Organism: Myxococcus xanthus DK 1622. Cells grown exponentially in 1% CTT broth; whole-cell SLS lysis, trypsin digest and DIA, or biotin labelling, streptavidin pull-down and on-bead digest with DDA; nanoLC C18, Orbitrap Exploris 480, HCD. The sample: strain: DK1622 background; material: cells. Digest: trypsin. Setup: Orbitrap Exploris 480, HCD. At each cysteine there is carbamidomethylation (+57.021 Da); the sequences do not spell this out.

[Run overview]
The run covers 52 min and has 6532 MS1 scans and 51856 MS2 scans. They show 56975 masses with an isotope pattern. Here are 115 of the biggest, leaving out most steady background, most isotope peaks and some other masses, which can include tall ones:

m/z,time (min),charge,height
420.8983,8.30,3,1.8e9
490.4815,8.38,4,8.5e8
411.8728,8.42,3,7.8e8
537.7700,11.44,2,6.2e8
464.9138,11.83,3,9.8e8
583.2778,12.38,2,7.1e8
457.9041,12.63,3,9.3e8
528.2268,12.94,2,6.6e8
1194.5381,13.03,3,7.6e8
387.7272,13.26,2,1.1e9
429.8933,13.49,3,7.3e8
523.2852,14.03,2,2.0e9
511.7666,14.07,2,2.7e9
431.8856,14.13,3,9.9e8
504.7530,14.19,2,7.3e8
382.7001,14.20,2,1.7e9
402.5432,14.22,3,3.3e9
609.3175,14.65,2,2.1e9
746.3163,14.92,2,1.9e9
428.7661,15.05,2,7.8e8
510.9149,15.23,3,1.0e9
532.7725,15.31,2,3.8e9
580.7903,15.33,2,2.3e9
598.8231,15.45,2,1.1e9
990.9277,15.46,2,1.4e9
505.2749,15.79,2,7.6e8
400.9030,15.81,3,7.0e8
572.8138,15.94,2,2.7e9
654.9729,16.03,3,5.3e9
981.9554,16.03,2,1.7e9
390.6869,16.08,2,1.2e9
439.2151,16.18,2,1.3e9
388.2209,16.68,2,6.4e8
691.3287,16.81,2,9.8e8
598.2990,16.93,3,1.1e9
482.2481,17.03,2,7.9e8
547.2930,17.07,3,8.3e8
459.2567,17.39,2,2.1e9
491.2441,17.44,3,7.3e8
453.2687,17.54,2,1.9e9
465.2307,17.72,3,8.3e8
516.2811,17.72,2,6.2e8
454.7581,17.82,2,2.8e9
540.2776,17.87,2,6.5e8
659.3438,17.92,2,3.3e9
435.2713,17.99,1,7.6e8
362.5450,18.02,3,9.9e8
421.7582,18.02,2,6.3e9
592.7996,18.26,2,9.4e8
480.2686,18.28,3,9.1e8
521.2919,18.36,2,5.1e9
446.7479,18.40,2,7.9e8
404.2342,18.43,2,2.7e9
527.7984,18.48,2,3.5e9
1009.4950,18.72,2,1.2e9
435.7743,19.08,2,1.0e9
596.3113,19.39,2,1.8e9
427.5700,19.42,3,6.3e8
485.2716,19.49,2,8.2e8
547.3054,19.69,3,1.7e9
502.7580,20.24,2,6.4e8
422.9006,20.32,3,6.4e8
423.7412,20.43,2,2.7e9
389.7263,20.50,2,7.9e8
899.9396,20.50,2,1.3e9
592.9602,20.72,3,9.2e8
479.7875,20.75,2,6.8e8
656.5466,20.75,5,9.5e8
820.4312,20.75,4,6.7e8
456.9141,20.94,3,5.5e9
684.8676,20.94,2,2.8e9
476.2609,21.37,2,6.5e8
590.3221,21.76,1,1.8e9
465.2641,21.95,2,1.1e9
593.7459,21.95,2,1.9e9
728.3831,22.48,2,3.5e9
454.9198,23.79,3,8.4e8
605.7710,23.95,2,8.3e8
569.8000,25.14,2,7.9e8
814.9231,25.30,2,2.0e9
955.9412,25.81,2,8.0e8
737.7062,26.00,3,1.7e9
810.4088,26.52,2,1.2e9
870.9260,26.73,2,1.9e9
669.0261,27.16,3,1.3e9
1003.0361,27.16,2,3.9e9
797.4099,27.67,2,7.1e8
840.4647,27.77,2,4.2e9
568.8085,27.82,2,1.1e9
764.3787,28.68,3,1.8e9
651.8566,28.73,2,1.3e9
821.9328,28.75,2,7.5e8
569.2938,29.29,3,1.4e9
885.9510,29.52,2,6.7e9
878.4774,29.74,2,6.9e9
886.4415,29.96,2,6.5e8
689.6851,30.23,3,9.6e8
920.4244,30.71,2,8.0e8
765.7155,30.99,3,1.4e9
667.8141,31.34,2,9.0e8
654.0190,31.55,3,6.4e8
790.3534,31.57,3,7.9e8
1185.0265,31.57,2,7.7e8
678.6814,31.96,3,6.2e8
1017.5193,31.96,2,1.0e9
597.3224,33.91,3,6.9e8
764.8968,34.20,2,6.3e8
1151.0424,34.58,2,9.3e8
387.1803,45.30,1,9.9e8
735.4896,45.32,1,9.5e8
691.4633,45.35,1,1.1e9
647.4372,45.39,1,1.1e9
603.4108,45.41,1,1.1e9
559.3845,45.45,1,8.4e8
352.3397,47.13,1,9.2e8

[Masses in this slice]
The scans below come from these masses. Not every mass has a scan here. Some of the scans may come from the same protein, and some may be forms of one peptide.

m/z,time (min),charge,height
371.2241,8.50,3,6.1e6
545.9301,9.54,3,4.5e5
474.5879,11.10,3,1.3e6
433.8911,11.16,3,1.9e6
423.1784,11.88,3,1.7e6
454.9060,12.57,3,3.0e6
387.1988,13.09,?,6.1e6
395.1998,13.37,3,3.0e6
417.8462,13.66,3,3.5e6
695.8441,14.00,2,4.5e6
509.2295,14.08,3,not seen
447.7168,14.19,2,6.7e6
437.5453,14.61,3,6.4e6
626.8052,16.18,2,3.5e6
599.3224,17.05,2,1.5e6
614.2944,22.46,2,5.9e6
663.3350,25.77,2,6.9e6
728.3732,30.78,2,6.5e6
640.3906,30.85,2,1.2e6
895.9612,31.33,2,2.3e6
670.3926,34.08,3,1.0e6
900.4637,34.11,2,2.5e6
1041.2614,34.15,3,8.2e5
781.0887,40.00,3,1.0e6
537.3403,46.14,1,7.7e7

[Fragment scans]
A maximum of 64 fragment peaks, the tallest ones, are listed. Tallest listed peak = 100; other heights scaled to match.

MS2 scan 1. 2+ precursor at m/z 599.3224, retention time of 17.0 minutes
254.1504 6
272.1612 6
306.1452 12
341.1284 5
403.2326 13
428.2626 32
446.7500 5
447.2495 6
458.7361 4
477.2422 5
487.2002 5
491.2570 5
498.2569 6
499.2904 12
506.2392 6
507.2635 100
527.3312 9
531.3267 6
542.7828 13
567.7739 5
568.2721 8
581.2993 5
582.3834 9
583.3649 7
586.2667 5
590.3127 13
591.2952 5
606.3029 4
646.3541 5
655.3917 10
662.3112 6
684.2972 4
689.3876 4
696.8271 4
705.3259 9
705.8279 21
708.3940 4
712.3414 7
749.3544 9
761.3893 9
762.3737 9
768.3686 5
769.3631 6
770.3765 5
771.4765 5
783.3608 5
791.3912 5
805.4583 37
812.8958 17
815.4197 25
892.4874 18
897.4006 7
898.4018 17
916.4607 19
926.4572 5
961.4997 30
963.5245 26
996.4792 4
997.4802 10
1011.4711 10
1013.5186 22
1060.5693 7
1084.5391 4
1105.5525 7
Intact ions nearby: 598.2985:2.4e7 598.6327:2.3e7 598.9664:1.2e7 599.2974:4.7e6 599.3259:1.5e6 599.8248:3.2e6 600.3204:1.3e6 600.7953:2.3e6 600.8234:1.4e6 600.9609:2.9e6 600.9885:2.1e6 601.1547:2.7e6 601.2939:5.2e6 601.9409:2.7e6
Assignments:
ion	m/z
int. VPG	254.1504
y4	428.2626
y8²⁺	458.7361
int. PTCQ	487.2002
y9-H2O²⁺	498.2569
y9²⁺	507.2635
y5	527.3312
y10²⁺	542.7828
int. PTCQV	586.2667
p-H2O²⁺	590.3127
y6	655.3917
b7	770.3765
y7	815.4197
y8	916.4607
y9-NH3	996.4792
y9	1013.5186
Proposed peptides:
* IAPTCQVPGVR: 0.99
Apparently also in the isolation window: GITISTSHVEYQTSNR, 3+, precursor 598.30. Ions: b3 272.1612, y4 477.2422, y6 768.3686, y7 897.4006

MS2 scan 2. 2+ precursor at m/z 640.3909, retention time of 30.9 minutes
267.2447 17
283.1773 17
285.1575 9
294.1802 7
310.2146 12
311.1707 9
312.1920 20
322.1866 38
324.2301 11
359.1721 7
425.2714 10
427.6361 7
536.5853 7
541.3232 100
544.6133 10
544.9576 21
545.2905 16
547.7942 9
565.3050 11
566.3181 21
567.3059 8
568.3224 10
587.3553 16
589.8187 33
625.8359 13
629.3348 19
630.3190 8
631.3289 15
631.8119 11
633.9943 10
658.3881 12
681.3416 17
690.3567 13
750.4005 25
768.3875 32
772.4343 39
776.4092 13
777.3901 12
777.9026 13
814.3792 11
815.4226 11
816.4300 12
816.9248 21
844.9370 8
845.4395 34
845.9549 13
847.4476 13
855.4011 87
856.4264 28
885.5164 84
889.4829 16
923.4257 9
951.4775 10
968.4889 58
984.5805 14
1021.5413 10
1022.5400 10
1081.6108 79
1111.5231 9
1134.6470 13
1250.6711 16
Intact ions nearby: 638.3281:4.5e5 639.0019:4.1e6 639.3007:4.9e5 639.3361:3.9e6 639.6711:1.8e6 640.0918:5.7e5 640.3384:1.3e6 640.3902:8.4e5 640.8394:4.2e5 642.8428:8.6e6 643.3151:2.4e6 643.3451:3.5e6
Assignments:
ion	m/z
int. PVL	310.2146
y10²⁺	541.3232
y5	587.3553
y6	658.3881
y7	772.4343
y8	885.5164
y9	984.5805
Proposed peptides:
* VVPVLNAAELVR: 0.99
Apparently also in the isolation window: TPLLSSDFIMR, 2+, precursor 640.34. Ions: b3 312.1920, y5 681.3416, y7 855.4011, y8 968.4889

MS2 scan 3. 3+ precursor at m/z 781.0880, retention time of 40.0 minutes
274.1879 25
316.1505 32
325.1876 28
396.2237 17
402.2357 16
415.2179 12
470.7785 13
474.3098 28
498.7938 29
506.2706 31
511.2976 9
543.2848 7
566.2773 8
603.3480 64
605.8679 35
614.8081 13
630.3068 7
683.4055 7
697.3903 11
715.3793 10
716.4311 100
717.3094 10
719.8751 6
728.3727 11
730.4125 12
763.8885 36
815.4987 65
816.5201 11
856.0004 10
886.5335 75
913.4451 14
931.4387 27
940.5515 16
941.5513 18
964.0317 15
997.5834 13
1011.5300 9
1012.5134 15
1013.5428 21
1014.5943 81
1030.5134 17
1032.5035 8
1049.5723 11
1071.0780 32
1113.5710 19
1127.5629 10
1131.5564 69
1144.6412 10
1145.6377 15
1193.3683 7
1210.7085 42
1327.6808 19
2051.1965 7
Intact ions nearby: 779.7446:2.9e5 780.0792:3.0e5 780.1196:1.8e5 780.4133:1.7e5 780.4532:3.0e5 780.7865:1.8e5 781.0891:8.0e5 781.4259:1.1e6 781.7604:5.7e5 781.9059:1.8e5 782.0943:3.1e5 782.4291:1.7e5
Assignments:
ion	m/z
y2	274.1879
b3	316.1505
int. PVQ	325.1876
int. PVQA	396.2237
b4	415.2179
y4	474.3098
y9-H2O²⁺	498.7938
b11²⁺	566.2773
y5	603.3480
y11²⁺	605.8679
b12²⁺	614.8081
y6	716.4311
b14²⁺	728.3727
b15²⁺	763.8885
y7	815.4987
y16²⁺	856.0004
y8	886.5335
b9	931.4387
y18²⁺	964.0317
y9	1014.5943
b10	1030.5134
y20²⁺	1071.0780
b11	1131.5564
y11	1210.7085
b13	1327.6808
Proposed peptides:
* TVDVSEGKDVTPVQAVLESLVR: 0.99
Apparently also in the isolation window: VLAGSSTVPIAVVGFPLGASLPSAK, 3+, precursor 780.12. Ions: y4 402.2357, y8 730.4125, y10 940.5515, y12 1144.6412

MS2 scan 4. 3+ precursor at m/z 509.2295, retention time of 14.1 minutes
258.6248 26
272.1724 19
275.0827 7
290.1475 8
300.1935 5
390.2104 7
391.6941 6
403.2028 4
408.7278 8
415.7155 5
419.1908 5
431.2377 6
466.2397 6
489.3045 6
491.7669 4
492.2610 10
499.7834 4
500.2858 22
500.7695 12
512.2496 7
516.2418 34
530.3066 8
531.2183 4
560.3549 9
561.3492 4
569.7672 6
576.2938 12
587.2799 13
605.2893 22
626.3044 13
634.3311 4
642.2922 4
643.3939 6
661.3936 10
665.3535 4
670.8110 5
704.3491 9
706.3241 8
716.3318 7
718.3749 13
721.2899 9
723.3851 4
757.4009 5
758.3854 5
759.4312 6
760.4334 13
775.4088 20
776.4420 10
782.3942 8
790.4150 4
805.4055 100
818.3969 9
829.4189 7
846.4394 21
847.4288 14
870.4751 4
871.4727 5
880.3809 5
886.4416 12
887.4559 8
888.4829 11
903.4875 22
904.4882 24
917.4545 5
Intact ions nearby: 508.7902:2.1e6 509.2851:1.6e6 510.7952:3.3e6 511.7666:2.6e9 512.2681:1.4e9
Assignments:
ion	m/z
y4²⁺	258.6248
b2	275.0827
y2	290.1475
y3	419.1908
y9²⁺	512.2496
y4	516.2418
y10²⁺	569.7672
y5	587.2799
y11²⁺	626.3044
y12²⁺	706.3241
y6	716.3318
y7	829.4189
y8	886.4416
Proposed peptides:
* NCIDHGLEAPEDR: 0.99

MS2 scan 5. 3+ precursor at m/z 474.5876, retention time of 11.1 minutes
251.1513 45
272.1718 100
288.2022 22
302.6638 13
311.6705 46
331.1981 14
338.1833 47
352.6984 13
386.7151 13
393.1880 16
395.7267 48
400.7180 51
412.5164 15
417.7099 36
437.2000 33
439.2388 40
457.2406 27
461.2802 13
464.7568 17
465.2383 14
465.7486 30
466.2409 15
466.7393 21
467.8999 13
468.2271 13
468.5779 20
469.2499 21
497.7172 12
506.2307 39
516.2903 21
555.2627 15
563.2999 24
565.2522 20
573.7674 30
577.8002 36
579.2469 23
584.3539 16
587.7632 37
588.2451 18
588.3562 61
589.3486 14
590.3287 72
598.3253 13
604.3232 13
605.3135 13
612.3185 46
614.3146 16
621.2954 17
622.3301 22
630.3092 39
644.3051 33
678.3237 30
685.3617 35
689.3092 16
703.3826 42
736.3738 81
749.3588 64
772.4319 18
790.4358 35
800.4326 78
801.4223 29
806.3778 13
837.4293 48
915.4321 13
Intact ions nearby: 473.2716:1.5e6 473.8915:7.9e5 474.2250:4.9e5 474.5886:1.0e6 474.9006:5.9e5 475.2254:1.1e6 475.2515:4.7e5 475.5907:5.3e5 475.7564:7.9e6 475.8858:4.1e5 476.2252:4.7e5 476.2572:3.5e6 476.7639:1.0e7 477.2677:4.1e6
Assignments:
ion	m/z
b2	251.1513
b5-H2O²⁺	302.6638
b5²⁺	311.6705
y7²⁺	400.7180
b7²⁺	417.7099
b8-H2O²⁺	465.2383
p-H2O³⁺	468.5779
y10-NH3²⁺	577.8002
y5	588.3562
b5-H2O	604.3232
b5-NH3	605.3135
b5	622.3301
y6-H2O	685.3617
y6	703.3826
y7	800.4326
Proposed peptides:
* HLQKDPDLSNVR: 0.90

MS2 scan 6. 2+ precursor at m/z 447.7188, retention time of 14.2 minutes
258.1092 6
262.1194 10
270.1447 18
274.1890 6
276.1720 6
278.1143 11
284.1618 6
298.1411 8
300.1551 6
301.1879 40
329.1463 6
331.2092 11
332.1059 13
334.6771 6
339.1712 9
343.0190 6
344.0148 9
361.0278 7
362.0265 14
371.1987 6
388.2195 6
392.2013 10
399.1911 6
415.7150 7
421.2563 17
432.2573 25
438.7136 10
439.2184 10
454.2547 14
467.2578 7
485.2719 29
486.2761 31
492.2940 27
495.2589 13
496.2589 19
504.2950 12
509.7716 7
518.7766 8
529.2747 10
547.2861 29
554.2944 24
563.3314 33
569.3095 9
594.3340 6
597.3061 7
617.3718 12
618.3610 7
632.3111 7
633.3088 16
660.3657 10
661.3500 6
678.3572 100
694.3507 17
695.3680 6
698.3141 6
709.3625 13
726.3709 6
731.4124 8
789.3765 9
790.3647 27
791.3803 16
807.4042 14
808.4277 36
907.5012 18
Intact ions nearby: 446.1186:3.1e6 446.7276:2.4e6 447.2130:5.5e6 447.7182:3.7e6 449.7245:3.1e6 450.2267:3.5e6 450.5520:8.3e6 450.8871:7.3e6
Assignments: no ion series assigned
Proposed peptides: not identified

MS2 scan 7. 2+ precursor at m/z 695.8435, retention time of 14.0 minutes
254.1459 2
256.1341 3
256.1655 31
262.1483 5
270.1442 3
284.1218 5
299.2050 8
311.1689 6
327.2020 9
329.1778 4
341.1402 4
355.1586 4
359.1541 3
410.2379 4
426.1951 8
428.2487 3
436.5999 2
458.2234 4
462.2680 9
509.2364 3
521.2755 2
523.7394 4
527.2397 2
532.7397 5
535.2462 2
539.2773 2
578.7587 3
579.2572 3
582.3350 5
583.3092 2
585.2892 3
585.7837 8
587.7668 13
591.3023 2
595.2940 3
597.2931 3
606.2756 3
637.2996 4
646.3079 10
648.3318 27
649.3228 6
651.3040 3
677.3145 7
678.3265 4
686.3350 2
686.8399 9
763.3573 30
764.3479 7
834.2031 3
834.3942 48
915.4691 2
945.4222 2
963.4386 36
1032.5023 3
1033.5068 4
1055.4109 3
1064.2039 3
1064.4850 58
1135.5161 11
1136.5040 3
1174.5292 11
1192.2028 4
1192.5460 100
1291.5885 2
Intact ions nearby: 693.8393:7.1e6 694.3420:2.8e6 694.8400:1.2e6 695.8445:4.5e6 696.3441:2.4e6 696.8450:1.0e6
Assignments:
ion	m/z
b3	256.1655
y2	262.1483
a4	299.2050
b4	327.2020
int. GATE	359.1541
b5-H2O	410.2379
b5	428.2487
y4	462.2680
y10-H2O²⁺	523.7394
y10²⁺	532.7397
b6-H2O	539.2773
y12-H2O²⁺	587.7668
y5	591.3023
y13-H2O²⁺	637.2996
y13²⁺	646.3079
y6	648.3318
p-H2O²⁺	686.8399
y7	763.3573
y8	834.3942
y9-H2O	945.4222
y9	963.4386
y10	1064.4850
y11	1135.5161
y12-H2O	1174.5292
y12	1192.5460
Proposed peptides:
* VVGATEADGESLSR: 0.99

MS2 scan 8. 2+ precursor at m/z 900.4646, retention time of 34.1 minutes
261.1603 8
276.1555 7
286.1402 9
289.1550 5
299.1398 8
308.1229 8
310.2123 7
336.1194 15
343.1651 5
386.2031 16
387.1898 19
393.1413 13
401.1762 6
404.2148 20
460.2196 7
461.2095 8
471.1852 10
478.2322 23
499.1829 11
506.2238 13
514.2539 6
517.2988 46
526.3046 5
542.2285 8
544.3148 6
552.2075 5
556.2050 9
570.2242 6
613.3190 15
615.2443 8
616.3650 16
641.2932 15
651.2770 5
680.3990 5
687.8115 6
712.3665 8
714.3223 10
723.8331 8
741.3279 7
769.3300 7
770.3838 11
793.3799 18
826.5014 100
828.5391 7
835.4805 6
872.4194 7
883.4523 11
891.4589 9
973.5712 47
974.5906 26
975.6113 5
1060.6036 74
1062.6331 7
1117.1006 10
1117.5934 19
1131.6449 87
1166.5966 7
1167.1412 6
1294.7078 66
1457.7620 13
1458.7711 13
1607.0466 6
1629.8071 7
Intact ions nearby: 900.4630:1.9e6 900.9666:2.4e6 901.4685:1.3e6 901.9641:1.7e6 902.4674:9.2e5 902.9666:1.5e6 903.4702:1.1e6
Assignments:
ion	m/z
y2	276.1555
b3	286.1402
int. PLV	310.2123
int. N(deam)GY	336.1194
b4	343.1651
y3-H2O	386.2031
y3-NH3	387.1898
y3	404.2148
a5	478.2322
int. N(deam)GYY	499.1829
b5	506.2238
y4	517.2988
y5	616.3650
b6-H2O	651.2770
int. PLVIQE	680.3990
y7	826.5014
p-H2O²⁺	891.4589
y8	973.5712
y9	1060.6036
y10	1131.6449
y11	1294.7078
y12	1457.7620
y12 M+1	1458.7711
y14	1629.8071
Proposed peptides:
* GLN(deam)GYYASFPLVIQEK: 0.50
* GLN(deam)GYYASFPLVLQEK: 0.50
The sequence fits with Ile and with Leu.

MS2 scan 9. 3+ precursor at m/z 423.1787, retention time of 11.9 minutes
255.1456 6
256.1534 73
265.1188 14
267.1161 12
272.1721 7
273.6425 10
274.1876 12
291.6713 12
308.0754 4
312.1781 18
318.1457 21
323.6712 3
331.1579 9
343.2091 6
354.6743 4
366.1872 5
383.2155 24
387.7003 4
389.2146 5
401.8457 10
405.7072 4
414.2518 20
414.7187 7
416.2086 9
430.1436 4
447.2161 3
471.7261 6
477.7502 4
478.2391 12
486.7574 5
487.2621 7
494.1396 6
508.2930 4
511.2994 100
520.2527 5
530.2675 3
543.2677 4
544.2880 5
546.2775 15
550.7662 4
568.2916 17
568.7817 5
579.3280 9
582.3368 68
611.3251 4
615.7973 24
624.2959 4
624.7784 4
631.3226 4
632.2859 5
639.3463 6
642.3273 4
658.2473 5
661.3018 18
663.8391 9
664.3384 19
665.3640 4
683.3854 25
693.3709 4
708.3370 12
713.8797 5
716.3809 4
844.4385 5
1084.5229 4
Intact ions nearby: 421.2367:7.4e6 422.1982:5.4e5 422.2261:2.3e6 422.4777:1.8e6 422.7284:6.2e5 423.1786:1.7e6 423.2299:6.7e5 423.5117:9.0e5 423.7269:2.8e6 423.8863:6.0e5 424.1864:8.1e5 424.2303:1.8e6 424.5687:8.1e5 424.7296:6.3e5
Assignments:
ion	m/z
y4²⁺	273.6425
b2	308.0754
y2	312.1781
y5²⁺	331.1579
y3-NH3	366.1872
y3	383.2155
y6²⁺	387.7003
p-CH4SO³⁺	401.8457
y7²⁺	416.2086
y8-H2O²⁺	471.7261
b4	494.1396
y4	546.2775
b6-CH4SO	658.2473
y5	661.3018
Proposed peptides:
* M(ox)CEGLDYAHR: 0.99

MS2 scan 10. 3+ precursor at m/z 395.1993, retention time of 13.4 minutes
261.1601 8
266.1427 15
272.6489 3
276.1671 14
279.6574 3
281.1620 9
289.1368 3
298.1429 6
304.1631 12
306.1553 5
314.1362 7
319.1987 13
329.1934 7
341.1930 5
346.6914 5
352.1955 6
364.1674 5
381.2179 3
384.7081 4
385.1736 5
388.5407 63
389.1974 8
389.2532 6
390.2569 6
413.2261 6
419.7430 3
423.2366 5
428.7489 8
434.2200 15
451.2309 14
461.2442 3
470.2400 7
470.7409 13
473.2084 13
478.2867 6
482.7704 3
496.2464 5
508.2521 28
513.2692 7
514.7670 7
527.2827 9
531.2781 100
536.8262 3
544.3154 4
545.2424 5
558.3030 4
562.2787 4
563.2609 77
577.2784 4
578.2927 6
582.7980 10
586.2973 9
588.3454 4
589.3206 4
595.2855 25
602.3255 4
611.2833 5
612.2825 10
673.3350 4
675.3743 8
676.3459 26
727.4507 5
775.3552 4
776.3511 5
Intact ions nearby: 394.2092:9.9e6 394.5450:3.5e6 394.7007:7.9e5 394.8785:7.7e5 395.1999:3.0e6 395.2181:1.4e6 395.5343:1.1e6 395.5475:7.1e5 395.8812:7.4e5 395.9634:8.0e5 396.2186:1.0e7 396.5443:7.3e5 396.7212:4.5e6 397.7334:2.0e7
Assignments:
ion	m/z
y5-H2O²⁺	289.1368
y5²⁺	298.1429
y2	304.1631
p-H2O³⁺	389.1974
y3	451.2309
b4	461.2442
y4	508.2521
y5-H2O	577.2784
b6	589.3206
y5	595.2855
b7	676.3459
Proposed peptides:
* GKQFGASGFER: 0.99

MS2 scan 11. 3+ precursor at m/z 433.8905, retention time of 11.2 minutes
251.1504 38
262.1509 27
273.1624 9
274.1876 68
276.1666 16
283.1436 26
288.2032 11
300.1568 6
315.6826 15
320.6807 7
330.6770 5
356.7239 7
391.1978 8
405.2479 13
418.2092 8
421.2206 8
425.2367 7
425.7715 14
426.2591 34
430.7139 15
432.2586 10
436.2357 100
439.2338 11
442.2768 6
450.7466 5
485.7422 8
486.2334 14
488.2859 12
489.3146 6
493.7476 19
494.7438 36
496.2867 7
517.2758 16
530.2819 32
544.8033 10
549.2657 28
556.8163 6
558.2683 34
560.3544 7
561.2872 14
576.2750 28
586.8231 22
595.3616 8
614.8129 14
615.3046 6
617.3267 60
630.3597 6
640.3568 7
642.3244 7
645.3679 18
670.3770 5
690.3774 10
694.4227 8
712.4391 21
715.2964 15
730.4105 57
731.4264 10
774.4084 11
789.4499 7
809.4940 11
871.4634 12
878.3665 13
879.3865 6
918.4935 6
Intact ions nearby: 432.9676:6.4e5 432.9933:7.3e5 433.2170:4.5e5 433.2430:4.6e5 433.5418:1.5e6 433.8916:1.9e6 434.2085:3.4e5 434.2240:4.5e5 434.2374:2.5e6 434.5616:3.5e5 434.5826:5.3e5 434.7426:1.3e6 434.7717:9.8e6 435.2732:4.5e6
Assignments:
ion	m/z
y3	418.2092
y7²⁺	436.2357
y8²⁺	493.7476
y4	517.2758
y9-H2O²⁺	549.2657
y9²⁺	558.2683
y10²⁺	614.8129
y5	645.3679
y6	774.4084
y7	871.4634
Proposed peptides:
* ALEDPEKVNER: 0.99

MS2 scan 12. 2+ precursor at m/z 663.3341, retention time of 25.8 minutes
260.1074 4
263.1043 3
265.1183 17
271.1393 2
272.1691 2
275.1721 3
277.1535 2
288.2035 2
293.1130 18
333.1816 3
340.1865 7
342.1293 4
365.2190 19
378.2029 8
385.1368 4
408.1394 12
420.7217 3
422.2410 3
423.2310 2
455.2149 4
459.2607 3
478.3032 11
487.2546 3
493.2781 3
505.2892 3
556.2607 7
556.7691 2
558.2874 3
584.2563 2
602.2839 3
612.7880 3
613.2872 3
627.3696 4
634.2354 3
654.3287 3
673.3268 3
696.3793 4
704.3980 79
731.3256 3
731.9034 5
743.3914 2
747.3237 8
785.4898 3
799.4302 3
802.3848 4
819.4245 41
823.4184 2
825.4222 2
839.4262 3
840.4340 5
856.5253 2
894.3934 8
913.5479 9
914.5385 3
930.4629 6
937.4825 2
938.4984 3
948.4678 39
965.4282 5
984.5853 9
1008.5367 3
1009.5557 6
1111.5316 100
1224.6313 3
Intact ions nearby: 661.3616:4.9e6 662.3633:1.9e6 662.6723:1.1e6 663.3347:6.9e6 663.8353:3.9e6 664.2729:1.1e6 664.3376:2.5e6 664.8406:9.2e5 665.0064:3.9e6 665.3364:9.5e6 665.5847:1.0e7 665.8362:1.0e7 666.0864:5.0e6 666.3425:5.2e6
Assignments:
ion	m/z
int. YE-CO	265.1183
int. LY	277.1535
int. YE	293.1130
int. PEI	340.1865
int. EDP	342.1293
y3	365.2190
b3	378.2029
int. YED	408.1394
int. DPEI	455.2149
y4	478.3032
int. PEIF	487.2546
p-H2O²⁺	654.3287
y6	704.3980
y7	819.4245
y8-H2O	930.4629
y8	948.4678
y9	1111.5316
Proposed peptides:
* TLYEDPEIFAK: 0.99
Apparently also in the isolation window: AAAQAGADVIAVIR, 2+, precursor 663.38. Ions: y2 288.2035, y7 785.4898, y8 856.5253, y9 913.5479, y10 984.5853

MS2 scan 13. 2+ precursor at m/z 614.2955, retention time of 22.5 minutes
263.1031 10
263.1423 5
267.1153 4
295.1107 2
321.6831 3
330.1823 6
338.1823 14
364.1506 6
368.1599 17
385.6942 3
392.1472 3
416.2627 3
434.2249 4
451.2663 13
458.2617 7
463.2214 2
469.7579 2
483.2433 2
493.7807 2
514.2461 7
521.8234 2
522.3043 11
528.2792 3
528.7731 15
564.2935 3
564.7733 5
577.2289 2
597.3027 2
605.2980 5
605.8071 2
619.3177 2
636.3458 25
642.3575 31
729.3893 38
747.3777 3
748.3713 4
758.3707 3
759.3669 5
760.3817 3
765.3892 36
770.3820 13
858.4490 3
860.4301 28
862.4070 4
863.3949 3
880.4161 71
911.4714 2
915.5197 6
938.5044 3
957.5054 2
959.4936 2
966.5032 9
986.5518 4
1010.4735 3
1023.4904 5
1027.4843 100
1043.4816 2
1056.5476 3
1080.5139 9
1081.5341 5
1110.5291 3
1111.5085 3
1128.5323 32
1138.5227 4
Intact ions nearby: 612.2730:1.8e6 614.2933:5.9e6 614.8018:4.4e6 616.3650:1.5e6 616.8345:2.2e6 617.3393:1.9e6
Assignments:
ion	m/z
y5²⁺	321.6831
b3	368.1599
y3	416.2627
y4-NH3	528.2792
y5	642.3575
y6	729.3893
y7	860.4301
y8	1023.4904
y9	1080.5139
Proposed peptides:
* FGYMSPEQIR: 0.99
Apparently also in the isolation window: VTFDENALYR, 2+, precursor 614.30. Ions: y2 338.1823, y3 451.2663, b4 463.2214, y4 522.3043, y5 636.3458, y6 765.3892, y7 880.4161, y8 1027.4843, y9 1128.5323

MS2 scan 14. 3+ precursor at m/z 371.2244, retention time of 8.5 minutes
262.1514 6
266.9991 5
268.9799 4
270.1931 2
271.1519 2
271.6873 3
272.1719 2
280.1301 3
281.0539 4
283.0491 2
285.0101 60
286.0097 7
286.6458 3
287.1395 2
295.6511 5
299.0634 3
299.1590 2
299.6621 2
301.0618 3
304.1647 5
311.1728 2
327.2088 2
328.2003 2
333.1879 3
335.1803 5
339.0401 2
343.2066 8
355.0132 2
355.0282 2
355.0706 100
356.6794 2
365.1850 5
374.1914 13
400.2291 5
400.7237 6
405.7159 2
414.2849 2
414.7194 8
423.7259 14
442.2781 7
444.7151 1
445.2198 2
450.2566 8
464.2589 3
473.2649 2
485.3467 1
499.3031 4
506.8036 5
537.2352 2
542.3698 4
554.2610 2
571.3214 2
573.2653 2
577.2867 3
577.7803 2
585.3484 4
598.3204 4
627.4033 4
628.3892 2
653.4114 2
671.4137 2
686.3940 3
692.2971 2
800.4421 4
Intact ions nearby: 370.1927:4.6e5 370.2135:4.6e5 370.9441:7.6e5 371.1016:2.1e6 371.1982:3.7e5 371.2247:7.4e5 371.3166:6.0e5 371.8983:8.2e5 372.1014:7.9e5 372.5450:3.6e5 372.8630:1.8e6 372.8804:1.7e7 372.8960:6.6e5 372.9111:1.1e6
Assignments:
ion	m/z
y3	400.2291
y7²⁺	400.7237
y8²⁺	450.2566
y9²⁺	506.8036
y5	585.3484
y6	686.3940
y7	800.4421
Proposed peptides:
* VLVNTGKPQR: 0.90

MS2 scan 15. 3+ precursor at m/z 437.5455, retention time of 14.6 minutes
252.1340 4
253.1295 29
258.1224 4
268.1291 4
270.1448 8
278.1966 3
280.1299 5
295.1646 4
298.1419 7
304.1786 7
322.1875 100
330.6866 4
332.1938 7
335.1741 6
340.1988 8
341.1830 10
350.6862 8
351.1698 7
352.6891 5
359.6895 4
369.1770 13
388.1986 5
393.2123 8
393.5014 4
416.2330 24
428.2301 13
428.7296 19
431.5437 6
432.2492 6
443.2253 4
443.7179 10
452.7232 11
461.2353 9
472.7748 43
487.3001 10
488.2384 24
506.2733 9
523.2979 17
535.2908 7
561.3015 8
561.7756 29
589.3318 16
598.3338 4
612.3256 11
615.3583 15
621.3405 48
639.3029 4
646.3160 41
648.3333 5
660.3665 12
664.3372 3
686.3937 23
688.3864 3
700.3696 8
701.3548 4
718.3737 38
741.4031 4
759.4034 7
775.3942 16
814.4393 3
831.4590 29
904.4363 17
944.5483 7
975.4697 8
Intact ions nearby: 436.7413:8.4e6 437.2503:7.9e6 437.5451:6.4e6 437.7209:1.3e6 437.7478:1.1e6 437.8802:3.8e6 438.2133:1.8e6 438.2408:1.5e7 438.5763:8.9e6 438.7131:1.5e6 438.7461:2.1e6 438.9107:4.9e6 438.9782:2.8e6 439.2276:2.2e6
Assignments:
ion	m/z
y5²⁺	330.6866
y6²⁺	388.1986
p-H2O³⁺	431.5437
y3	432.2492
y7-H2O²⁺	443.7179
y7²⁺	452.7232
y8²⁺	488.2384
y4	561.3015
y9²⁺	561.7756
y5	660.3665
y6	775.3942
y7	904.4363
y8	975.4697
Proposed peptides:
* STFAEDVEREK: 0.99

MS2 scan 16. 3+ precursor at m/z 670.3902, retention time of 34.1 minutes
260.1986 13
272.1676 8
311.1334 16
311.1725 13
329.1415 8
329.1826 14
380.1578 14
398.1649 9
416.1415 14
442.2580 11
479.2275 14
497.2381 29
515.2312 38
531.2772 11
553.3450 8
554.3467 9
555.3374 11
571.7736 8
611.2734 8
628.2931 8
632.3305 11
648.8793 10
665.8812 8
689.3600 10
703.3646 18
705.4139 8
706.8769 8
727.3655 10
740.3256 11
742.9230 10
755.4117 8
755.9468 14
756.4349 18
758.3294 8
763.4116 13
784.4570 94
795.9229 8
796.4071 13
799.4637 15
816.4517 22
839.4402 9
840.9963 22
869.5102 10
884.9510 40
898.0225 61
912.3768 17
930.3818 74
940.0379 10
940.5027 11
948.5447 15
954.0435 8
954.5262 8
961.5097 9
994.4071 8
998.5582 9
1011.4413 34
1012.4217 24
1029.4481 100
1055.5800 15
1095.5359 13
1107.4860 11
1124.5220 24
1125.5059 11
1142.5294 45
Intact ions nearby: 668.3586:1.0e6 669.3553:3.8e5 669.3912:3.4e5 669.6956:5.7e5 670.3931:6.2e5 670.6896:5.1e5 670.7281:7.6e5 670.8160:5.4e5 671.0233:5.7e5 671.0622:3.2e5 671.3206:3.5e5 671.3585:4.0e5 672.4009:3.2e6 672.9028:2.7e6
Assignments:
ion	m/z
y2	260.1986
b3-H2O	311.1725
b3	329.1826
y11²⁺	648.8793
y12²⁺	705.4139
y13²⁺	755.9468
y14²⁺	784.4570
y7	799.4637
y15²⁺	840.9963
y16²⁺	898.0225
y17-NH3²⁺	940.0379
y17²⁺	948.5447
Proposed peptides:
* LTNLGTLVELRPALEELK: 0.99

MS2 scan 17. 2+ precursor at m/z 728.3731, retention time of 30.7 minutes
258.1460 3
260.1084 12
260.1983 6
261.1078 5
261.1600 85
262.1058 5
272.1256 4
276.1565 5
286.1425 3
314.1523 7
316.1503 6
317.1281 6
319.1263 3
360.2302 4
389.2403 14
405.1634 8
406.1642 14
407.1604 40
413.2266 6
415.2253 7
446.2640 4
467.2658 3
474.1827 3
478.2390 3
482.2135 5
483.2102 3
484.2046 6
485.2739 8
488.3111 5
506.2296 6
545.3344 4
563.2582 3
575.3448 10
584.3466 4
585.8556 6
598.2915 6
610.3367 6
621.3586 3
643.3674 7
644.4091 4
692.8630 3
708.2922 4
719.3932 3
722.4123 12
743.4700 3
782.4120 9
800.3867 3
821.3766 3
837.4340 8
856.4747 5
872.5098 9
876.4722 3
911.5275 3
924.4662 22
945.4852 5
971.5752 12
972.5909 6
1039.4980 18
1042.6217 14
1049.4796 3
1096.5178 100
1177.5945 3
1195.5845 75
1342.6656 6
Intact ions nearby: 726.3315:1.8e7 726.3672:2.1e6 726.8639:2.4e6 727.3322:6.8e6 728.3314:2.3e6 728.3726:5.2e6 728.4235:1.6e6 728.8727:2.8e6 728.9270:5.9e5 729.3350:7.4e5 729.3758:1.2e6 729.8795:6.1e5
Assignments:
ion	m/z
y2-H2O	258.1460
b2	261.1600
int. VGD	272.1256
y2	276.1565
b3	360.2302
y3	389.2403
y4	488.3111
y5	575.3448
y11²⁺	598.2915
y6	722.4123
y7	837.4340
y8	924.4662
y9	1039.4980
b10-H2O	1049.4796
y10	1096.5178
y11-H2O	1177.5945
y11	1195.5845
y12	1342.6656
Proposed peptides:
* LFVGDSDFSVLEK: 0.99
Apparently also in the isolation window: GIDKAVEVVVGELK, 2+, precursor 728.42. Ions: y2 260.1983, b3 286.1425, y4 446.2640, b5 485.2739, y5 545.3344, y7 743.4700, y8 872.5098, b9 911.5275, y9 971.5752, y10 1042.6217

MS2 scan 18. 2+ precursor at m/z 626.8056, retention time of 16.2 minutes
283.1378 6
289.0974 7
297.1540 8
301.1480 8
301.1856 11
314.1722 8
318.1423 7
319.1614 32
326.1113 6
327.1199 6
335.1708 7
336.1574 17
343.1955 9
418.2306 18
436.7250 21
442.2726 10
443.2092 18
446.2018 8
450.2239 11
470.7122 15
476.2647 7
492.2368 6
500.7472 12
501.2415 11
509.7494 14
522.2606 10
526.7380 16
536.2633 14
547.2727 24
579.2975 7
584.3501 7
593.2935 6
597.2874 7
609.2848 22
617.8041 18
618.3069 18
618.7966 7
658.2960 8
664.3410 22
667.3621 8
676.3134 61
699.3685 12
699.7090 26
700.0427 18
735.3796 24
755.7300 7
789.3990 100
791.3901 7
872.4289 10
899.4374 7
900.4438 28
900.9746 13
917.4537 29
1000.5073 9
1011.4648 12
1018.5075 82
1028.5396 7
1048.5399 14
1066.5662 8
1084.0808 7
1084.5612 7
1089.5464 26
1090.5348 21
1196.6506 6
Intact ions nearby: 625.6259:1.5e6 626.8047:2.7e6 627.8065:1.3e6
Assignments:
ion	m/z
y3-H2O	301.1480
b3-H2O	318.1423
y3	319.1614
b3	336.1574
int. TQL	343.1955
y4	418.2306
b4-H2O	446.2018
y8-H2O²⁺	450.2239
y9-H2O²⁺	500.7472
y9-NH3²⁺	501.2415
y9²⁺	509.7494
y10-H2O²⁺	536.2633
y5	547.2727
p-H2O²⁺	617.8041
p-H2O²⁺ M+1	618.3069
y6-H2O	658.2960
y6	676.3134
y7	789.3990
y8-H2O	899.4374
y8-NH3	900.4438
y8	917.4537
y9-H2O	1000.5073
y9	1018.5075
y10	1089.5464
Proposed peptides:
* YATQLEEVDGK: 0.99

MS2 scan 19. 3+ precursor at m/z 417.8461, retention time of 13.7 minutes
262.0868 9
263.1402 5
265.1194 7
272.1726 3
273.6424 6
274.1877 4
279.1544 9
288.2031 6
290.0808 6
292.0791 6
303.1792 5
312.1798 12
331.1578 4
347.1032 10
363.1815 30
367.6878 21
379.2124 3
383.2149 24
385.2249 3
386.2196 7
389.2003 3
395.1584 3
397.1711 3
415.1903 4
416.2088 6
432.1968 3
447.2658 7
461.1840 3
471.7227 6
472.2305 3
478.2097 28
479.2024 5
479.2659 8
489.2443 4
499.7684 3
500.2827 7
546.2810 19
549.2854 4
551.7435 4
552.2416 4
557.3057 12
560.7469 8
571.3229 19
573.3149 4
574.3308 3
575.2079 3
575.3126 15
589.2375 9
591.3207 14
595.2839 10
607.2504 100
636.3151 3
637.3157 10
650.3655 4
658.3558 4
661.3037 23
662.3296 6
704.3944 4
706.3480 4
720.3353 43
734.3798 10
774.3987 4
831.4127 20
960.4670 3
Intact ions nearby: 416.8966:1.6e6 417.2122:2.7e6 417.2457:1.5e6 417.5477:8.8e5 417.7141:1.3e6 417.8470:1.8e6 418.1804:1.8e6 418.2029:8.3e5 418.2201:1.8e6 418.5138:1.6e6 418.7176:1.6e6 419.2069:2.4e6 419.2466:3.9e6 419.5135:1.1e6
Compared with scan 9, this peptide measures about 16.00 Da lighter. Shared peaks include that scan's y2, y3, y4, y4²⁺, y5, y5²⁺ and y7²⁺. Shifted by that mass: scan 9's b2 to 292.0791.
Assignments:
ion	m/z
y4²⁺	273.6424
b2	292.0791
y2	312.1798
y5²⁺	331.1578
int. CEG	347.1032
y3	383.2149
y7²⁺	416.2088
y8-H2O²⁺	471.7227
y4	546.2810
y9-H2O²⁺	551.7435
y9-NH3²⁺	552.2416
y9²⁺	560.7469
y5	661.3037
y6	774.3987
y7	831.4127
y8	960.4670
Proposed peptides:
* MCEGLDYAHR: 0.99

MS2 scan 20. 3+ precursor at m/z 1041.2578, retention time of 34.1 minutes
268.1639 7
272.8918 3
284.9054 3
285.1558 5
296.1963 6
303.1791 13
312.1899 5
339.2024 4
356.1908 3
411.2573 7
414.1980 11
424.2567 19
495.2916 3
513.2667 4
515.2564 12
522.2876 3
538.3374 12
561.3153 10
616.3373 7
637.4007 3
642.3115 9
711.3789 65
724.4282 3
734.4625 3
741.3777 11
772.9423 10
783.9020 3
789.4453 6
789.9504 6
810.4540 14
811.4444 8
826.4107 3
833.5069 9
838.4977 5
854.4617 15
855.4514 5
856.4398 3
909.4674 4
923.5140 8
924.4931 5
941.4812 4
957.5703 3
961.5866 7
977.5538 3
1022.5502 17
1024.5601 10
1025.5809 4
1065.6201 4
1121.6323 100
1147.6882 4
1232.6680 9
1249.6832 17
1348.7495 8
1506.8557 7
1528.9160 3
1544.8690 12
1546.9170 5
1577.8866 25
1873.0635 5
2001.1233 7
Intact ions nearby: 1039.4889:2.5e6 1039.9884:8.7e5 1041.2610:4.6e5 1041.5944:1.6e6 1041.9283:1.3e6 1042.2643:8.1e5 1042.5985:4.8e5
Assignments:
ion	m/z
int. PAV	268.1639
b3	285.1558
int. PVV	296.1963
y3	303.1791
int. PTL	312.1899
int. PAVA	339.2024
y7²⁺	356.1908
int. PTLV	411.2573
b4	414.1980
int. PVVQ	424.2567
b5	513.2667
y5	515.2564
y11²⁺	561.3153
y12-H2O²⁺	616.3373
b6	642.3115
y7	711.3789
y14²⁺	724.4282
b7	741.3777
y15²⁺	772.9423
b16²⁺	789.4453
b16²⁺ M+1	789.9504
y8	810.4540
b8	854.4617
y9	923.5140
b9	941.4812
y20²⁺	977.5538
b10-H2O	1022.5502
y10	1024.5601
y11	1121.6323
y12-NH3	1232.6680
y12	1249.6832
y13	1348.7495
b15	1506.8557
y15	1544.8690
b16	1577.8866
b19	1873.0635
b20	2001.1233
Proposed peptides:
* NVAEVEVLSVKPAVAAPVVQPTLVPVPDGAR: 0.50
* NVAEVEVISVKPAVAAPVVQPTLVPVPDGAR: 0.50
The sequence fits with Ile and with Leu.

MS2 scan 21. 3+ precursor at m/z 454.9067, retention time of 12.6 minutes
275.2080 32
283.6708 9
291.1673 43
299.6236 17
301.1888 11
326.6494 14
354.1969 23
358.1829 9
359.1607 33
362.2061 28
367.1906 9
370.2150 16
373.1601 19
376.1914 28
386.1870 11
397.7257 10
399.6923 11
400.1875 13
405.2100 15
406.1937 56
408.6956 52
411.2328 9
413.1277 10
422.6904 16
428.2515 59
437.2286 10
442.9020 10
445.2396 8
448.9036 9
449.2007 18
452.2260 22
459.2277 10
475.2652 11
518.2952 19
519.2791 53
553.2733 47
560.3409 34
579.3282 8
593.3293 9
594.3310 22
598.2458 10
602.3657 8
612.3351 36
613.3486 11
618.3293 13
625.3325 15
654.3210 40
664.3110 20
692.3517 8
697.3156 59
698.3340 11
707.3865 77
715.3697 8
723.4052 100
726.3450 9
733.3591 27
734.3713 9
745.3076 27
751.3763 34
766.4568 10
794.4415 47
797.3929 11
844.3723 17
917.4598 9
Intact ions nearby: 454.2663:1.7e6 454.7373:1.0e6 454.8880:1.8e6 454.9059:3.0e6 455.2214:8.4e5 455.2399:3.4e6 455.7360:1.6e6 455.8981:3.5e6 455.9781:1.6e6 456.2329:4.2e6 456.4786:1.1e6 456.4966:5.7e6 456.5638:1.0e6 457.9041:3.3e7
Assignments:
ion	m/z
a3	301.1888
y6²⁺	376.1914
b4	428.2515
p-H2O³⁺	448.9036
y3	452.2260
y8-H2O²⁺	459.2277
y4	553.2733
b6-H2O	594.3310
b6	612.3351
y5	654.3210
y6-H2O	733.3591
y6	751.3763
Proposed peptides:
* KAEVPSPTTYNR: 0.90

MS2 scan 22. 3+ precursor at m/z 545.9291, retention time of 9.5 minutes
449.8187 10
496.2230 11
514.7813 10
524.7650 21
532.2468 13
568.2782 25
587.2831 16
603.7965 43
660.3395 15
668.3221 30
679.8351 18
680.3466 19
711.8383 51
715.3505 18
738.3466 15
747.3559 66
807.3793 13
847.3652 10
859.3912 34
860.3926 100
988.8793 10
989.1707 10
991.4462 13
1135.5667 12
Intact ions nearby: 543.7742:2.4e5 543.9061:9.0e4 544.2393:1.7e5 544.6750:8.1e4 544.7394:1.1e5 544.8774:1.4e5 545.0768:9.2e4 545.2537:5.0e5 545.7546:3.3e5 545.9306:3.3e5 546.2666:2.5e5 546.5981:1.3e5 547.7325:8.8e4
Assignments:
ion	m/z
y10²⁺	524.7650
y5	532.2468
y11²⁺	568.2782
y12²⁺	603.7965
y6	660.3395
y13²⁺	668.3221
y14-CH4SO²⁺	679.8351
y14²⁺	711.8383
y15-H2O²⁺	738.3466
y15²⁺	747.3559
y7	807.3793
y8-H2O	860.3926
y11	1135.5667
Proposed peptides:
* AAASEASGLAM(ox)KGDNAR: 0.99

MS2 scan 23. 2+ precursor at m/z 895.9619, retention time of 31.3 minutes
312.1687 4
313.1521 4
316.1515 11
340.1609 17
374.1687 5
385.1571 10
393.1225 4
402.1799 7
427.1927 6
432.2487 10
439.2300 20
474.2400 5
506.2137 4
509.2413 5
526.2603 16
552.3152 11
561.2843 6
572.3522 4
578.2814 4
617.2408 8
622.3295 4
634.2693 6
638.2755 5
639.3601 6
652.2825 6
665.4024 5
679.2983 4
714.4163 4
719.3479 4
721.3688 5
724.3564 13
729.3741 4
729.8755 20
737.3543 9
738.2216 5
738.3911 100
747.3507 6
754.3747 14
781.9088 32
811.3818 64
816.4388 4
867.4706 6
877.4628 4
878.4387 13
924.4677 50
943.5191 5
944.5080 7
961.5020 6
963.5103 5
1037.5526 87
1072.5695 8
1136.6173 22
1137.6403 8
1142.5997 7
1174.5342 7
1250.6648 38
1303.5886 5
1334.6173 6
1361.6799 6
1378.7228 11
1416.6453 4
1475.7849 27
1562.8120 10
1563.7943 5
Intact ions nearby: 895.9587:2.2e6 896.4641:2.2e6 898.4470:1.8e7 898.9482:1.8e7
Assignments:
ion	m/z
int. SPQ	313.1521
b3	316.1515
int. PQN	340.1609
int. SPQN	427.1927
y4	432.2487
int. PQNV	439.2300
int. PQNVL	552.3152
y5	561.2843
b6-NH3	638.2755
int. PQNVLI	665.4024
y6	724.3564
y13-NH3²⁺	729.8755
b7-NH3	737.3543
y13²⁺	738.3911
b7	754.3747
y14²⁺	781.9088
y7	811.3818
y8	924.4677
b9-NH3	963.5103
y9	1037.5526
y10	1136.6173
y11	1250.6648
y12	1378.7228
y13	1475.7849
y14	1562.8120
Proposed peptides:
* DISPQNVLISYEGEVK: 0.99

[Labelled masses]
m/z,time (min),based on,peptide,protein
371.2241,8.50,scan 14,VLVNTGKPQR,Uncharacterized protein (Q1D1C2)
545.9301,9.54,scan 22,AAASEASGLAM(ox)KGDNAR,Uncharacterized protein (Q1D1C2)
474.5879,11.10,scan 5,HLQKDPDLSNVR,Uncharacterized protein (Q1D1C2)
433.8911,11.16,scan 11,ALEDPEKVNER,Uncharacterized protein (Q1D1C2)
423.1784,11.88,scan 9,M(ox)CEGLDYAHR,Serine/threonine protein kinase (Q1D0I9)
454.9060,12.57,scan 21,KAEVPSPTTYNR,Serine/threonine protein kinase (Q1D0I9)
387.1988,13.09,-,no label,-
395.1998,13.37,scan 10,GKQFGASGFER,Serine/threonine protein kinase (Q1D0I9)
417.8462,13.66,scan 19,MCEGLDYAHR,Serine/threonine protein kinase (Q1D0I9)
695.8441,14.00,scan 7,VVGATEADGESLSR,difE
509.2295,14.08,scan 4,NCIDHGLEAPEDR,difE
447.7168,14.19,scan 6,no label,-
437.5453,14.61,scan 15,STFAEDVEREK,Serine/threonine protein kinase (Q1D0I9)
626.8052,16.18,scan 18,YATQLEEVDGK,Uncharacterized protein (Q1D1C2)
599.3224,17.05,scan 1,IAPTCQVPGVR,difE
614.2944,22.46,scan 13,FGYMSPEQIR,Serine/threonine protein kinase (Q1D0I9)
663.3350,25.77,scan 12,TLYEDPEIFAK,Deoxynucleoside kinase family protein (Q1D963)
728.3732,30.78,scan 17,LFVGDSDFSVLEK,Serine/threonine protein kinase (Q1D0I9)
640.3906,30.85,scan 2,VVPVLNAAELVR,cheA4
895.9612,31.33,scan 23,DISPQNVLISYEGEVK,Serine/threonine protein kinase (Q1D0I9)
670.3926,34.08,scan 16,LTNLGTLVELRPALEELK,difE
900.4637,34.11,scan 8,GLN(deam)GYYASFPLVIQEK (I or L uncertain),Deoxynucleoside kinase family protein (Q1D963)
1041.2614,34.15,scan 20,NVAEVEVLSVKPAVAAPVVQPTLVPVPDGAR (I or L uncertain),difE
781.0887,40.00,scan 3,TVDVSEGKDVTPVQAVLESLVR,Serine/threonine protein kinase (Q1D0I9)
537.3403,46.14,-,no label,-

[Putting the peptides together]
- Scans 1, 4, 7, 16 and 20: 5 peptides of Chemotaxis protein CheA (difE, Q1CXR4). These scans cover residues 374-384, 392-409, 437-467, 593-605 and 747-760 of its 857 residues.
- Scans 3, 9, 10, 13, 15, 17, 19, 21 and 23: 8 peptides of Serine/threonine protein kinase (MXAN_5696, Q1D0I9). These scans cover residues 33-43, 130-139, 154-169, 194-203, 229-241, 244-255, 309-319 and 666-687 of its 840 residues.
- Scans 5, 11, 14, 18 and 22: 5 peptides of Uncharacterized protein (MXAN_5404, Q1D1C2). These scans cover residues 121-137, 189-200, 335-355 and 360-370 of its 398 residues.
- Scans 8 and 12: 2 peptides of Deoxynucleoside kinase family protein (MXAN_2591, Q1D963). These scans cover residues 89-99 and 165-180 of its 213 residues.